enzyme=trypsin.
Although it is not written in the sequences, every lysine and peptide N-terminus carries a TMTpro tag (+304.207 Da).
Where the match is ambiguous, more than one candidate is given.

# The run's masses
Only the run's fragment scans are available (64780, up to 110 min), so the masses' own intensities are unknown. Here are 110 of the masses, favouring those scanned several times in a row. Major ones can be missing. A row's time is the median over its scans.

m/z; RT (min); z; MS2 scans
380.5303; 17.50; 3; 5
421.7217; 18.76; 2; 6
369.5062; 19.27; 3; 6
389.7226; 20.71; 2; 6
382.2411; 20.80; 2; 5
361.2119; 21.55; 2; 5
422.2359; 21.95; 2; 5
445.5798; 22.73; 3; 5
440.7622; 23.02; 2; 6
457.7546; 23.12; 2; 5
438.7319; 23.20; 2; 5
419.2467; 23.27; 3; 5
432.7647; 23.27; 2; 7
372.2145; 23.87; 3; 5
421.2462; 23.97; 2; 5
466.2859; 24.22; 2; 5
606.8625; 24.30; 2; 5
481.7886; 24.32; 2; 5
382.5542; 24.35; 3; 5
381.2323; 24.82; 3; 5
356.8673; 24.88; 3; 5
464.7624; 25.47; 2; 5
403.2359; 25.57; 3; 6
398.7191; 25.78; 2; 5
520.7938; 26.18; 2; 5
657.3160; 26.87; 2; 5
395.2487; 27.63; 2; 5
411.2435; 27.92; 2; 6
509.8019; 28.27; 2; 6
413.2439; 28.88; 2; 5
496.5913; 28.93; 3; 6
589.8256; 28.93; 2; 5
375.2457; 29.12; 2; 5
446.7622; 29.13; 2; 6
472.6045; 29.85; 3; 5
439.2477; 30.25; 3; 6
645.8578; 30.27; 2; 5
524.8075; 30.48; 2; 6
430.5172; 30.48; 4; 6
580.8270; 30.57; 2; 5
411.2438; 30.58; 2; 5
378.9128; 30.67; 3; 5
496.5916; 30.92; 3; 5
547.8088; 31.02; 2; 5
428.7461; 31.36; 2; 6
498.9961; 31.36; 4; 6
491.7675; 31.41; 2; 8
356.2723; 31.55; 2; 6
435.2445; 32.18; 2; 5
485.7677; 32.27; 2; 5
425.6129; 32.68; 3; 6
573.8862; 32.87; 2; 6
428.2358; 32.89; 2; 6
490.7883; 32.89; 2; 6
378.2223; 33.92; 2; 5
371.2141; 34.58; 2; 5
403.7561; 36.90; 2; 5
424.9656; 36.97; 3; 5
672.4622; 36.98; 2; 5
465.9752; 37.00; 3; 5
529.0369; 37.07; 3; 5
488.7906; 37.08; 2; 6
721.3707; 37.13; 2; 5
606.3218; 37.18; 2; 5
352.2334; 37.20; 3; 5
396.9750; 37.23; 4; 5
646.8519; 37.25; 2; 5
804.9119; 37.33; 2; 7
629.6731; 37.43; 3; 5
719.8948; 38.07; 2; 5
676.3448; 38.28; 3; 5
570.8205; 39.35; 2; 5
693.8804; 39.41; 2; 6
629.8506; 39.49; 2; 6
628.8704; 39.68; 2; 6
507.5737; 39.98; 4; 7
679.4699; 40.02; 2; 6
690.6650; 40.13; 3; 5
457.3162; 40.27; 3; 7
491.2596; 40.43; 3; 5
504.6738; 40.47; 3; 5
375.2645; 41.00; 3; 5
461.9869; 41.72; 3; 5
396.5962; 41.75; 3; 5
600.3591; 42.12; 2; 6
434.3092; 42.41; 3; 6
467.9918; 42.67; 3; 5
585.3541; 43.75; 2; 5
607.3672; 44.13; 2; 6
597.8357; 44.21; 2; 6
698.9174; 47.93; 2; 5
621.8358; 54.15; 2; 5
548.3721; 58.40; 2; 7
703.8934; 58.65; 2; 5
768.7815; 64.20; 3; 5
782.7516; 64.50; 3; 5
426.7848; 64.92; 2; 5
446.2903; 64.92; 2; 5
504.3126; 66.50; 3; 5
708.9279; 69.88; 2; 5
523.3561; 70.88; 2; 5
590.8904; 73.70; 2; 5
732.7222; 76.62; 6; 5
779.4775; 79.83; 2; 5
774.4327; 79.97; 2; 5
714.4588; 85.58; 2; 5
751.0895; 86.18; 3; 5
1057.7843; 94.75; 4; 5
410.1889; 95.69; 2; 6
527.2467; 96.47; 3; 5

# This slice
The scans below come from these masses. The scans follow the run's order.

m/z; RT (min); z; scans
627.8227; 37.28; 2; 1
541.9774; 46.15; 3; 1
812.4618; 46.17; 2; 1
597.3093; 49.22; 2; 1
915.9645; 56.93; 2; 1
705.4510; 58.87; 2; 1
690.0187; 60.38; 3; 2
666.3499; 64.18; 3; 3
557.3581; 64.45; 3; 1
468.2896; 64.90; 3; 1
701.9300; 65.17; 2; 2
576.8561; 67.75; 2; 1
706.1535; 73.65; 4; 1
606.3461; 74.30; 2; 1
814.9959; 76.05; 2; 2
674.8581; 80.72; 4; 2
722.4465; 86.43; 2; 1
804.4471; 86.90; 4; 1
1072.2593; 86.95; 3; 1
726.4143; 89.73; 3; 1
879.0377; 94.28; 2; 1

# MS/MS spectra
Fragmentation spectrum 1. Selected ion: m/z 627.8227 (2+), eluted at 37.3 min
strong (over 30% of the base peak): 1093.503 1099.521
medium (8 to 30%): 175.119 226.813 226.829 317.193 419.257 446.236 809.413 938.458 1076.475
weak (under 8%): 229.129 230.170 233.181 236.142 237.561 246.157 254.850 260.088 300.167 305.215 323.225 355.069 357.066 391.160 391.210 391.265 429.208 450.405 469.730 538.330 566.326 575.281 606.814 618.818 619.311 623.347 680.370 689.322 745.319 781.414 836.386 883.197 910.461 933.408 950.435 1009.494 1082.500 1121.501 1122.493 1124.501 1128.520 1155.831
Peptide: NFGGEQ(+0.98)AAR
How sure: high, 99%
Could also be: none close
Matched peaks: y_1 175.119; y_2 246.157; y_3 317.193; y_4 446.236; y_5 575.281; y_7 689.322; y_8 836.386; b_1 419.257; b_2 566.326; b_3 623.347; b_4 680.370; b_5 809.413; b_6 938.458; b_7 1009.494; y_2-NH3 229.129; y_3-NH3 300.167; y_4-NH3 429.208; a_1 391.265; a_2 538.330; a_5 781.414; a_6 910.461; precursor-H2O(2+) 618.818; precursor-NH3(2+) 619.311; int. FGGE 391.160; intact tag 305.215

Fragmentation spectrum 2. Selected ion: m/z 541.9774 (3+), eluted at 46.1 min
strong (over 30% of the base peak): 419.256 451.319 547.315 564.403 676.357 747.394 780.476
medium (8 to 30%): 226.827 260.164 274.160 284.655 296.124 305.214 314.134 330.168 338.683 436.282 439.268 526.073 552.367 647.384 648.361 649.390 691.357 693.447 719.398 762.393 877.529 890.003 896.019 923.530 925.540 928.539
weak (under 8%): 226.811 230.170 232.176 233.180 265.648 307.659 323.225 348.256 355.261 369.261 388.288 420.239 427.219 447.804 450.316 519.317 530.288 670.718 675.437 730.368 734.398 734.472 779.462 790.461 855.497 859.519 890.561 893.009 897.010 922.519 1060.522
Peptide: NQEAPSELK
How sure: high, 99%
Could also be: none close
Matched peaks: y_1 451.319; y_2 564.403; y_3 693.447; y_4 780.476; y_5 877.529; y_5(2+) 439.268; b_1 419.256; b_2 547.315; b_3 676.357; b_4 747.394; b_7 1060.522; y_3-H2O 675.437; y_5-H2O 859.519; b_2-NH3 530.288; b_4-NH3 730.368; a_2 519.317; a_3 648.361; a_4 719.398; int. PSE-H2O 296.124; int. PSE 314.134; int. PSEL 427.219; intact tag 305.214

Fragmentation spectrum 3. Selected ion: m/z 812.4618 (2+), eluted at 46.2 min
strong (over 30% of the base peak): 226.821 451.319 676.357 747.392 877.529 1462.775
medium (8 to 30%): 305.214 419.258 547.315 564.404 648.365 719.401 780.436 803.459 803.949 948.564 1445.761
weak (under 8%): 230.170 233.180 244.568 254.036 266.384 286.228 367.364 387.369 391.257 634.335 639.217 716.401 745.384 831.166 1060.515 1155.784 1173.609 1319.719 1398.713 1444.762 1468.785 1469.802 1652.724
The same neutral mass as scan 2, in a different charge state and at about the same time. Shared peaks include that scan's b_1, b_2, b_3, b_4, b_7, y_1, y_2 and y_5.
Peptide: NQEAPSELK
How sure: high, 99%
Could also be: none close
Matched peaks: y_1 451.319; y_2 564.404; y_5 877.529; y_6 948.564; b_1 419.258; b_2 547.315; b_3 676.357; b_4 747.392; b_7 1060.515; b_8 1173.609; a_1 391.257; a_3 648.365; a_4 719.401; precursor-H2O(2+) 803.459; precursor-NH3(2+) 803.949; intact tag 305.214

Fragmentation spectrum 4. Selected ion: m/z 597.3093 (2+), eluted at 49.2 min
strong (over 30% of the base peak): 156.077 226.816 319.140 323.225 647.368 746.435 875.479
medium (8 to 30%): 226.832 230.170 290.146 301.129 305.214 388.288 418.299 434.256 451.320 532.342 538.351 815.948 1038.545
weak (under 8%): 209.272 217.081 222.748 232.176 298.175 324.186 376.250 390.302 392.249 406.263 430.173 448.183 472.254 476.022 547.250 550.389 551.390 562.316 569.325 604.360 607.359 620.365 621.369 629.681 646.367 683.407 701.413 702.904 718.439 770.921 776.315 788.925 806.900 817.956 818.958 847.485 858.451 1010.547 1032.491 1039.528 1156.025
Peptide: LNDVEYH
How sure: high, 99%
Could also be: none close
Matched peaks: y_1 156.077; y_2 319.140; y_3 448.183; y_4 547.250; y_6 776.315; b_1 418.299; b_2 532.342; b_3 647.368; b_4 746.435; b_5 875.479; b_6 1038.545; y_2-H2O 301.129; y_3-H2O 430.173; b_5-NH3 858.451; a_1 390.302; a_4 718.439; a_5 847.485; a_6 1010.547; intact tag 305.214

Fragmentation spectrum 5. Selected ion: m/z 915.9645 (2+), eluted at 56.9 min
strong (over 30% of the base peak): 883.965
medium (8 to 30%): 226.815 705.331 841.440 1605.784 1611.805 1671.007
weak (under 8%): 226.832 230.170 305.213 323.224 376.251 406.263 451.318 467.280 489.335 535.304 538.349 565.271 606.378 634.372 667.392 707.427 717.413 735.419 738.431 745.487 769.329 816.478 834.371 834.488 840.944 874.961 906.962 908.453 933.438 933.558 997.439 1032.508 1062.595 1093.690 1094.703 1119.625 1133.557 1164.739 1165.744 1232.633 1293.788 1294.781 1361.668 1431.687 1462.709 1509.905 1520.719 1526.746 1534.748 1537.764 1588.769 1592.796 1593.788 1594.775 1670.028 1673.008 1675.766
Peptide: TEVTVVEGM(+15.99)QFDR
How sure: high, 99%
Could also be: none close
Matched peaks: y_4 565.271; y_6 769.329; y_8 997.439; b_1 406.263; b_2 535.304; b_3 634.372; b_4 735.419; b_5 834.488; b_6 933.558; b_7 1062.595; b_8 1119.625; y_6-CH4SO 705.331; y_7-CH4SO 834.371; y_8-CH4SO 933.438; y_9-CH4SO 1032.508; y_10-CH4SO 1133.557; y_11-CH4SO 1232.633; y_12-CH4SO 1361.668; b_4-H2O 717.413; b_5-H2O 816.478; a_3 606.378; a_4 707.427; precursor-CH4SO(2+) 883.965; precursor-H2O(2+) 906.962; intact tag 305.213

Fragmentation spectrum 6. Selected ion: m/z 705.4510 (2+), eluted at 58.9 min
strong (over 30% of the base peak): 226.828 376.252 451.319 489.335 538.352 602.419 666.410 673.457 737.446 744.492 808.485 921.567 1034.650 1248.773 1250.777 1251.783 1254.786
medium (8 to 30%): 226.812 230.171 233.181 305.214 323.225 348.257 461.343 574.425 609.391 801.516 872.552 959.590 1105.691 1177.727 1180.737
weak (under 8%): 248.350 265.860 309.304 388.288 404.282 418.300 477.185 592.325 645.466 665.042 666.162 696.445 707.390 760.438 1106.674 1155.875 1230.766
Peptide: AILAAGASK
How sure: high, 99%
Could also be: none close
Matched peaks: y_1 451.319; y_2 538.352; y_3 609.391; y_4 666.410; y_5 737.446; y_6 808.485; y_7 921.567; y_8 1034.650; b_1 376.252; b_2 489.335; b_3 602.419; b_4 673.457; b_5 744.492; b_6 801.516; b_7 872.552; b_8 959.590; a_1 348.257; a_2 461.343; a_3 574.425; a_4 645.466; precursor-H2O(2+) 696.445; intact tag 305.214

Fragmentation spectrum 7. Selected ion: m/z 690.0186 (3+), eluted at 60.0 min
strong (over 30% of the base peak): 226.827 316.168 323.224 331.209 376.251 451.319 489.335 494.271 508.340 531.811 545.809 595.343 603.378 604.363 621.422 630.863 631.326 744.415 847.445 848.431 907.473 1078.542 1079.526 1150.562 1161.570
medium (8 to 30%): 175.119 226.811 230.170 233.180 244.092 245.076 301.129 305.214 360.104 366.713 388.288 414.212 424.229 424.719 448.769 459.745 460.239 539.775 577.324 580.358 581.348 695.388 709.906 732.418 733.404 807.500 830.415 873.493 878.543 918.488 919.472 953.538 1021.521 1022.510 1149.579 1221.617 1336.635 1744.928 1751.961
Peptide: AINEDAAGN(+0.98)YIHYGVR
How sure: medium, 80%
Could also be: AIN(+0.98)EDAAGNYIHYGVR (very low, 10%)
Matched peaks, taking the likeliest candidate: y_1 175.119; y_3 331.209; y_4 494.271; y_5 631.326; y_5(2+) 316.168; y_6 744.415; y_7 907.473; y_8 1022.510; y_9 1079.526; y_10 1150.562; y_12 1336.635; b_1 376.251; b_2 489.335; b_3 603.378; b_4 732.418; b_5 847.445; b_6 918.488; b_9 1161.570; b_5-NH3 830.415; int. NE 244.092; int. ED 245.076; int. HY 301.129; int. YIH 414.212; intact tag 305.214

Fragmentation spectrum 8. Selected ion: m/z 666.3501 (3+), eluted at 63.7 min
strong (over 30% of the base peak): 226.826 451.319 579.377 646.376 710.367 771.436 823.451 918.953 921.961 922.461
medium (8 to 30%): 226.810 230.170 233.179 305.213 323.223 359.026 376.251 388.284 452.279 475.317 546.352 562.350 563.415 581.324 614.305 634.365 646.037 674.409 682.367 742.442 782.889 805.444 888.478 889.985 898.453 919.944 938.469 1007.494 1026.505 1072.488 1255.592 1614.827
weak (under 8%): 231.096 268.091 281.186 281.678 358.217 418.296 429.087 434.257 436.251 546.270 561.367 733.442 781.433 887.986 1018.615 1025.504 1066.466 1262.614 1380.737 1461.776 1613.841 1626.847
Peptide: FEELN(+0.98)STEYQK
How sure: high, 99%
Could also be: none close
Matched peaks: y_1 451.319; y_2 579.377; y_3 742.442; y_4(2+) 436.251; b_1 452.279; b_2 581.324; b_3 710.367; b_4 823.451; b_5 938.469; b_6 1025.504; b_8 1255.592; y_2-H2O 561.367; y_2-NH3 562.350; y_2-NH3(2+) 281.678; b_4-H2O 805.444; b_6-H2O 1007.494; a_3 682.367; intact tag 305.213; b_6+i 1026.505

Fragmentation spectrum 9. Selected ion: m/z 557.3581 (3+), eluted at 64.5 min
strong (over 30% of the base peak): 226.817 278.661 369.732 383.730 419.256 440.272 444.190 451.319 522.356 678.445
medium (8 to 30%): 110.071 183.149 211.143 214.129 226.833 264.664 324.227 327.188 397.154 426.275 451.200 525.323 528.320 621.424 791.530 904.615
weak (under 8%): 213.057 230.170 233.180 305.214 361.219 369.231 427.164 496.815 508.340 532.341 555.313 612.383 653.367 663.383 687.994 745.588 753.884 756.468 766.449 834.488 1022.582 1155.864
Peptide: NHPLLLGVAK
How sure: high, 99%
Could also be: none close
Matched peaks: y_1 451.319; y_2 522.356; y_3 621.424; y_4 678.445; y_5 791.530; y_6 904.615; b_1 419.256; b_2(2+) 278.661; b_3 653.367; b_3(2+) 327.188; b_4 766.449; b_4(2+) 383.730; b_5(2+) 440.272; b_6(2+) 496.815; b_7(2+) 525.323; a_2 528.320; int. PL-CO 183.149; int. PL 211.143; int. PLL 324.227; imm H 110.071; intact tag 305.214

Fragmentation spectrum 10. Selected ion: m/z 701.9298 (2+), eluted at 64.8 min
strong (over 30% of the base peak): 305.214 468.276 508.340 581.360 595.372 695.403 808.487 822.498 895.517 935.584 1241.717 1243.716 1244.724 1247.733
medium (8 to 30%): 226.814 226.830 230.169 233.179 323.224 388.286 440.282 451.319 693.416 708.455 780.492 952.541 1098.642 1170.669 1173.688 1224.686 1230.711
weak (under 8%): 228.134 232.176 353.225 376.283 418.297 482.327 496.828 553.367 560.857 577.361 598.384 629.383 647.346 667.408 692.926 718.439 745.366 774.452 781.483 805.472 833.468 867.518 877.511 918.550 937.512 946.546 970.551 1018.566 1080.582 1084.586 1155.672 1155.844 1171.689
Peptide: YLNLSGK
How sure: high, 99%
Could also be: none close
Matched peaks: y_1 451.319; y_2 508.340; y_3 595.372; y_4 708.455; y_5 822.498; y_6 935.584; b_1 468.276; b_2 581.360; b_3 695.403; b_4 808.487; b_5 895.517; b_6 952.541; y_3-H2O 577.361; y_5-NH3 805.472; y_6-NH3 918.550; b_5-H2O 877.511; a_1 440.282; a_2 553.367; a_3 667.408; a_4 780.492; a_5 867.518; precursor-H2O(2+) 692.926; precursor-NH3(2+) 693.416; int. LN 228.134; intact tag 305.214

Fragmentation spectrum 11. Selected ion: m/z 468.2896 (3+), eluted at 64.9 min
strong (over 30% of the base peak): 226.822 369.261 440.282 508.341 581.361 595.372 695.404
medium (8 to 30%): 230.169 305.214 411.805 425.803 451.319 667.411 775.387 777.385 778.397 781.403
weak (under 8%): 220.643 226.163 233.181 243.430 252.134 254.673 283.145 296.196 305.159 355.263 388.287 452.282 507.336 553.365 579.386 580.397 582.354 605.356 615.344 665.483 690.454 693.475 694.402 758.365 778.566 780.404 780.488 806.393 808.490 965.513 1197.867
Same neutral mass as scan 10, in a different charge state and at about the same time. Recurring here: scan 10's b_2, b_3, b_4, y_1, y_2 and y_3.
Peptide: YLNLSGK
How sure: fairly high, 85%
Could also be: none close
Matched peaks: y_1 451.319; y_1(2+) 226.163; y_2 508.341; y_2(2+) 254.673; y_3 595.372; b_2 581.361; b_3 695.404; b_4 808.490; a_1 440.282; a_2 553.365; a_3 667.411; a_4 780.488; intact tag 305.214

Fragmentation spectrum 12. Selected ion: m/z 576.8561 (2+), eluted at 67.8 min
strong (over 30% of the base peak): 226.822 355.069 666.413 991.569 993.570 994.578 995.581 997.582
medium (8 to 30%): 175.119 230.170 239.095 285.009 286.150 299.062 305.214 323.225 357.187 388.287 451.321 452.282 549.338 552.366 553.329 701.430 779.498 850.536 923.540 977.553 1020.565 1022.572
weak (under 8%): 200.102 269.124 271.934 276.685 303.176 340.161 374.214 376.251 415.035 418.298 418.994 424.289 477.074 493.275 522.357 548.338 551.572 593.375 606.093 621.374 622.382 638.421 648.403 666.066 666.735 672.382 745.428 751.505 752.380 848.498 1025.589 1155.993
Peptide: FTLIAQR
How sure: high, 99%
Could also be: none close
Matched peaks: y_1 175.119; y_2 303.176; y_3 374.214; y_6 701.430; b_1 452.282; b_2 553.329; b_3 666.413; b_4 779.498; b_5 850.536; y_2-NH3 286.150; y_3-NH3 357.187; b_3-H2O 648.403; a_1 424.289; a_3 638.421; a_4 751.505; intact tag 305.214

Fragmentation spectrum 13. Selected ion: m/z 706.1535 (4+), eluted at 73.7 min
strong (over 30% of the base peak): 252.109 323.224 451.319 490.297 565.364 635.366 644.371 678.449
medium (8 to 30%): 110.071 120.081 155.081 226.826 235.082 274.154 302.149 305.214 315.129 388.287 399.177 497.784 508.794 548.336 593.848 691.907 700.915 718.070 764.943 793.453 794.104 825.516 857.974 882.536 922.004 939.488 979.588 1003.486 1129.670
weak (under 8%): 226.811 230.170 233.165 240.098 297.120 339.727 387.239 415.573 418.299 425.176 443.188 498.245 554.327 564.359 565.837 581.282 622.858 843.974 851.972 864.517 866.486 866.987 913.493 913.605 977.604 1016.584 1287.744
Peptide: NHFVTILGTIQGEQPGFINK
How sure: high, 99%
Could also be: none close
Matched peaks: y_1 451.319; y_2 565.364; y_3 678.449; y_3(2+) 339.727; y_4 825.516; y_5 882.536; y_6 979.588; y_6(2+) 490.297; y_7(2+) 554.327; b_6 1016.584; b_6(2+) 508.794; b_7 1129.670; b_8(2+) 593.848; b_9 1287.744; b_9(2+) 644.371; b_10(2+) 700.915; b_11(2+) 764.943; b_12(2+) 793.453; b_13(2+) 857.974; b_14(2+) 922.004; y_2-NH3 548.336; b_9-H2O(2+) 635.366; b_10-H2O(2+) 691.907; b_14-NH3(2+) 913.493; int. PG 155.081; int. QGE-H2O 297.120; int. PGF 302.149; int. QGE 315.129; int. QGEQ 443.188; imm H 110.071; imm F 120.081; intact tag 305.214

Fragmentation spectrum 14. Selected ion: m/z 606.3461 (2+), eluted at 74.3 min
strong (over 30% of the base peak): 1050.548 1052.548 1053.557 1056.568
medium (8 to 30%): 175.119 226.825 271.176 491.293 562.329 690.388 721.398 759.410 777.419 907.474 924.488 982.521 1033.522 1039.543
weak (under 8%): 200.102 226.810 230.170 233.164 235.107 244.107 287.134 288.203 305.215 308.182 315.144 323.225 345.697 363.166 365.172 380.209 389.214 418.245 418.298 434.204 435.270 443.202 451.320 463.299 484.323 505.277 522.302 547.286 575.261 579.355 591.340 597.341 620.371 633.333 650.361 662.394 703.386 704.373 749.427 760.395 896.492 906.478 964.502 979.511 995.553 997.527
Peptide: WAQSFLR
How sure: high, 99%
Could also be: none close
Matched peaks: y_1 175.119; y_2 288.203; y_3 435.270; y_4 522.302; y_5 650.361; y_6 721.398; b_1 491.293; b_2 562.329; b_3 690.388; b_4 777.419; b_5 924.488; y_2-NH3 271.176; y_3-NH3 418.245; y_4-NH3 505.277; y_5-NH3 633.333; y_6-H2O 703.386; y_6-NH3 704.373; b_4-H2O 759.410; b_4-NH3 760.395; b_5-H2O 906.478; a_1 463.299; a_3 662.394; a_4 749.427; a_5 896.492; precursor-H2O(2+) 597.341; int. AQS 287.134; int. QSF 363.166; int. AQSF 434.204; intact tag 305.215; b_5-H2O+i 907.474

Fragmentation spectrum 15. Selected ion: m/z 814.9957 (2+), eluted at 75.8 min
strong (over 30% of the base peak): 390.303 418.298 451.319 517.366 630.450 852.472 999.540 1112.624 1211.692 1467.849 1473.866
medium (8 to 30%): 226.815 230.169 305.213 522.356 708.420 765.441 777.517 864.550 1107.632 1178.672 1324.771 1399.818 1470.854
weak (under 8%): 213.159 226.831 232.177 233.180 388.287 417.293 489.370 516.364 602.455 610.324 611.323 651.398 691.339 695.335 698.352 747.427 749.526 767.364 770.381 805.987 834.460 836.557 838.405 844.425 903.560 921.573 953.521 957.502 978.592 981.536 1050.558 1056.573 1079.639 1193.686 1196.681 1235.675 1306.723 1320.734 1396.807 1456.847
Peptide: IVIFSGGEAK
How sure: high, 99%
Could also be: none close
Matched peaks: y_1 451.319; y_2 522.356; y_3 651.398; y_4 708.420; y_5 765.441; y_6 852.472; y_7 999.540; y_8 1112.624; y_9 1211.692; b_1 418.298; b_2 517.366; b_3 630.450; b_4 777.517; b_5 864.550; b_6 921.573; b_7 978.592; b_8 1107.632; b_9 1178.672; y_5-H2O 747.427; y_6-H2O 834.460; y_7-H2O 981.536; y_9-H2O 1193.686; b_6-H2O 903.560; a_1 390.303; a_2 489.370; a_3 602.455; a_4 749.526; a_5 836.557; a_8 1079.639; precursor-H2O(2+) 805.987; int. VI 213.159; intact tag 305.213

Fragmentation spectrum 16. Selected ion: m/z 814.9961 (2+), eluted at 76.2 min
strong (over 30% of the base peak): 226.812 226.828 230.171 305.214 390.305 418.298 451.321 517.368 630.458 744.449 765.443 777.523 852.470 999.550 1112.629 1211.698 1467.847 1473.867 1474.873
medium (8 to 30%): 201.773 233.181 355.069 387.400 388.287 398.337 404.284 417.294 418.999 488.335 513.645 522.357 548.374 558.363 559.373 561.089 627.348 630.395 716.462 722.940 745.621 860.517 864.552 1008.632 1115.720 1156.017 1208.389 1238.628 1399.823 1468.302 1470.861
Same precursor as scan 15 and at about the same time. Recurring here: that scan's b_5, y_1, y_2, y_5, y_6, y_7, y_8 and y_9.
Peptide: IVIFSGGEAK
How sure: high, 99%
Could also be: none close
Matched peaks: y_1 451.321; y_2 522.357; y_5 765.443; y_6 852.470; y_7 999.550; y_8 1112.629; y_9 1211.698; b_1 418.298; b_2 517.368; b_3 630.458; b_4 777.523; b_5 864.552; a_1 390.305; intact tag 305.214

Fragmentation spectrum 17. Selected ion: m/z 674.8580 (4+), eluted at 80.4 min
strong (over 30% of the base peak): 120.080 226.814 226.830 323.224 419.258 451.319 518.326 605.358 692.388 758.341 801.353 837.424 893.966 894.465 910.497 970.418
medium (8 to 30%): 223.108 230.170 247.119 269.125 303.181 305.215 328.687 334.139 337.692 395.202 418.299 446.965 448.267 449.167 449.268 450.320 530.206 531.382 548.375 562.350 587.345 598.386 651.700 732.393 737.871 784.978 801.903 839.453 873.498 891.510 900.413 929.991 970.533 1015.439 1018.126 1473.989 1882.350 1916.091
Peptide: no confident match

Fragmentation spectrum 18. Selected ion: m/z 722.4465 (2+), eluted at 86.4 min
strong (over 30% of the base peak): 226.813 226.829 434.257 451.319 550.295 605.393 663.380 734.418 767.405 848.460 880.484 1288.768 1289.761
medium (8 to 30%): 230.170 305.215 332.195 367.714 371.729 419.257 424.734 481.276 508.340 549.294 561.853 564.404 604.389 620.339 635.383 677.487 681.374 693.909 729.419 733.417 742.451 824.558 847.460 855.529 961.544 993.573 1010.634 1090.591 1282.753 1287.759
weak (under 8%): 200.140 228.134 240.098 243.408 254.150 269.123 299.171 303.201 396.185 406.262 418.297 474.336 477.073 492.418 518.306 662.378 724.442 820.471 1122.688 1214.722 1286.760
Peptide: no confident match
Several fragments fit a peptide of similar m/z: NMLANLEQVNATYGPLLHPGK (4+, m/z 722.90): y_1 451.319; y_2 508.340; b_2 550.295; y_3 605.393; b_3 663.380; b_4 734.418; y_4 742.451; b_5 848.460; b_6 961.544; b_7 1090.591; y_8 1122.688

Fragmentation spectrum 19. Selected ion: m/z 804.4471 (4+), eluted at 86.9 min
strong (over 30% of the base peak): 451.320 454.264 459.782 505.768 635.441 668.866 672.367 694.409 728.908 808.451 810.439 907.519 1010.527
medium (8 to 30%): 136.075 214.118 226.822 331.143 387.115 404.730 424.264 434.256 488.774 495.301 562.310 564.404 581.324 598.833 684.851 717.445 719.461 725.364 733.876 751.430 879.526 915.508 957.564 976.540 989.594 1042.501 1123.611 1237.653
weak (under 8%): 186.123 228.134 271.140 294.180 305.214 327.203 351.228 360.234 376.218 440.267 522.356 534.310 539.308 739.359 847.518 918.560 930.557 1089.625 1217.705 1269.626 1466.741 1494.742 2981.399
Peptide: SGTPIGIHEFIYPLTQGYDSVALK
How sure: fairly high, 85%
Could also be: none close
Matched peaks: y_1 451.320; y_2 564.404; y_3 635.441; b_7 930.557; b_8(2+) 534.310; b_9(2+) 598.833; b_10(2+) 672.367; b_11(2+) 728.908; b_12(2+) 810.439; b_14(2+) 915.508; y_6-H2O 918.560; y_6-H2O(2+) 459.782; imm Y 136.075; intact tag 305.214

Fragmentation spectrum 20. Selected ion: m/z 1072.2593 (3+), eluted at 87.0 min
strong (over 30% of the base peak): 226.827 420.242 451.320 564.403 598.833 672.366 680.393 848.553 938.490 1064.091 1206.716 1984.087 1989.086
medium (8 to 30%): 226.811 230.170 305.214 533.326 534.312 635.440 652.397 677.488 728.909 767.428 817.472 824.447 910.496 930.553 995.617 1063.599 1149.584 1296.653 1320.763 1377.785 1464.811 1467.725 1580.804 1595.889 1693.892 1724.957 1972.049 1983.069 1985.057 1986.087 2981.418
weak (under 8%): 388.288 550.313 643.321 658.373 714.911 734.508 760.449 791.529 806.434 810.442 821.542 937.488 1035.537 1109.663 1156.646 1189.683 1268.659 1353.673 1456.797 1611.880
The same neutral mass as scan 19, at another charge and at about the same time. Recurring here: that scan's b_8(2+), b_9(2+), b_10(2+), b_11(2+), b_12(2+), y_1, y_2 and y_3.
Peptide: SGTPIGIHEFIYPLTQGYDSVALK
How sure: fairly high, 95%
Could also be: none close
Matched peaks: y_1 451.320; y_2 564.403; y_3 635.440; y_4 734.508; y_5 821.542; y_8 1156.646; y_12 1595.889; b_3 550.313; b_5 760.449; b_6 817.472; b_7 930.553; b_8(2+) 534.312; b_9(2+) 598.833; b_10(2+) 672.366; b_11 1456.797; b_11(2+) 728.909; b_12(2+) 810.442; intact tag 305.214
Further peaks fit a co-eluting peptide: DLFSGNPNFGNLLK (2+, m/z 1072.60): b_2 533.326; y_3 677.488; b_3 680.393; b_4 767.428; y_4 791.529; b_5 824.447; y_5 848.553; b_6 938.490; y_6 995.617; b_7 1035.537; y_7 1109.663; b_8 1149.584; y_8 1206.716; b_9 1296.653; y_9 1320.763; b_10 1353.673; y_10 1377.785; y_11 1464.811; b_11 1467.725; b_12 1580.804; y_12 1611.880; b_13 1693.892; y_13 1724.957

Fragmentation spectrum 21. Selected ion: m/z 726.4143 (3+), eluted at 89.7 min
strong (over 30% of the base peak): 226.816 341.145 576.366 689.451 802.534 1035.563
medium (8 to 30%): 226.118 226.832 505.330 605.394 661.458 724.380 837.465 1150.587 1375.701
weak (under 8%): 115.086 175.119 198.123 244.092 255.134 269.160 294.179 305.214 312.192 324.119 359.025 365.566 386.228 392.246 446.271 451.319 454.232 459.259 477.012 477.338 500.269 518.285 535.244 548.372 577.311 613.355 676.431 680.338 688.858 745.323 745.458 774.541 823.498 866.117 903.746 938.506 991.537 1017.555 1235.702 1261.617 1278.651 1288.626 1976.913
Peptide: SLAIIPQDPTLFMGTIR
How sure: high, 99%
Could also be: none close
Matched peaks: y_1 175.119; y_4 446.271; y_5 577.311; y_6 724.380; y_7 837.465; y_8 938.506; y_9 1035.563; y_9(2+) 518.285; y_10 1150.587; y_11 1278.651; y_12 1375.701; b_1 392.246; b_2 505.330; b_3 576.366; b_4 689.451; b_5 802.534; y_9-H2O 1017.555; y_11-NH3 1261.617; a_2 477.338; a_3 548.372; a_4 661.458; a_5 774.541; int. PQ-CO 198.123; int. PQ 226.118; int. QD 244.092; int. PTL-H2O 294.179; int. PTL 312.192; int. PQD 341.145; int. IPQD 454.232; int. PTLF 459.259; intact tag 305.214

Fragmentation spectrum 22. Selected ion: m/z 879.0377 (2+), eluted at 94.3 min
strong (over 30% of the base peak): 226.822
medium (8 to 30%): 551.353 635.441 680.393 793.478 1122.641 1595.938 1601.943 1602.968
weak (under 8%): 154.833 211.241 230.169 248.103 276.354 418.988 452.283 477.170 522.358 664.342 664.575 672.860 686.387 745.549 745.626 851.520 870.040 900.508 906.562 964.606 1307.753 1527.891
Peptide: FVELLTDLAK
How sure: high, 99%
Could also be: none close
Matched peaks: y_2 522.358; y_3 635.441; y_5 851.520; y_6 964.606; b_1 452.283; b_2 551.353; b_3 680.393; b_4 793.478; b_5 906.562; b_7 1122.641; precursor-H2O(2+) 870.040

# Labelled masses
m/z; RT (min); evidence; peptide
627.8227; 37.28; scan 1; NFGGEQ(+0.98)AAR
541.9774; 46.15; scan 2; NQEAPSELK
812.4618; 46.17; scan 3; NQEAPSELK
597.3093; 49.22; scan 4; LNDVEYH
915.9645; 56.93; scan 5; TEVTVVEGM(+15.99)QFDR
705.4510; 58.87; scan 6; AILAAGASK
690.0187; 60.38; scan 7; AINEDAAGN(+0.98)YIHYGVR (site uncertain)
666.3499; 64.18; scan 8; FEELN(+0.98)STEYQK
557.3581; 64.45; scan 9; NHPLLLGVAK
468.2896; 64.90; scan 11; YLNLSGK
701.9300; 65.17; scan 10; YLNLSGK
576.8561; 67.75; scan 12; FTLIAQR
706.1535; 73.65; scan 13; NHFVTILGTIQGEQPGFINK
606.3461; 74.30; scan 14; WAQSFLR
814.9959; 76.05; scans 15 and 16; IVIFSGGEAK
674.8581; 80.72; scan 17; unknown
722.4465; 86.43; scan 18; unknown
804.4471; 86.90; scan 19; SGTPIGIHEFIYPLTQGYDSVALK
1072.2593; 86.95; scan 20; SGTPIGIHEFIYPLTQGYDSVALK
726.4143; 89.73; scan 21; SLAIIPQDPTLFMGTIR
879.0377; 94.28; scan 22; FVELLTDLAK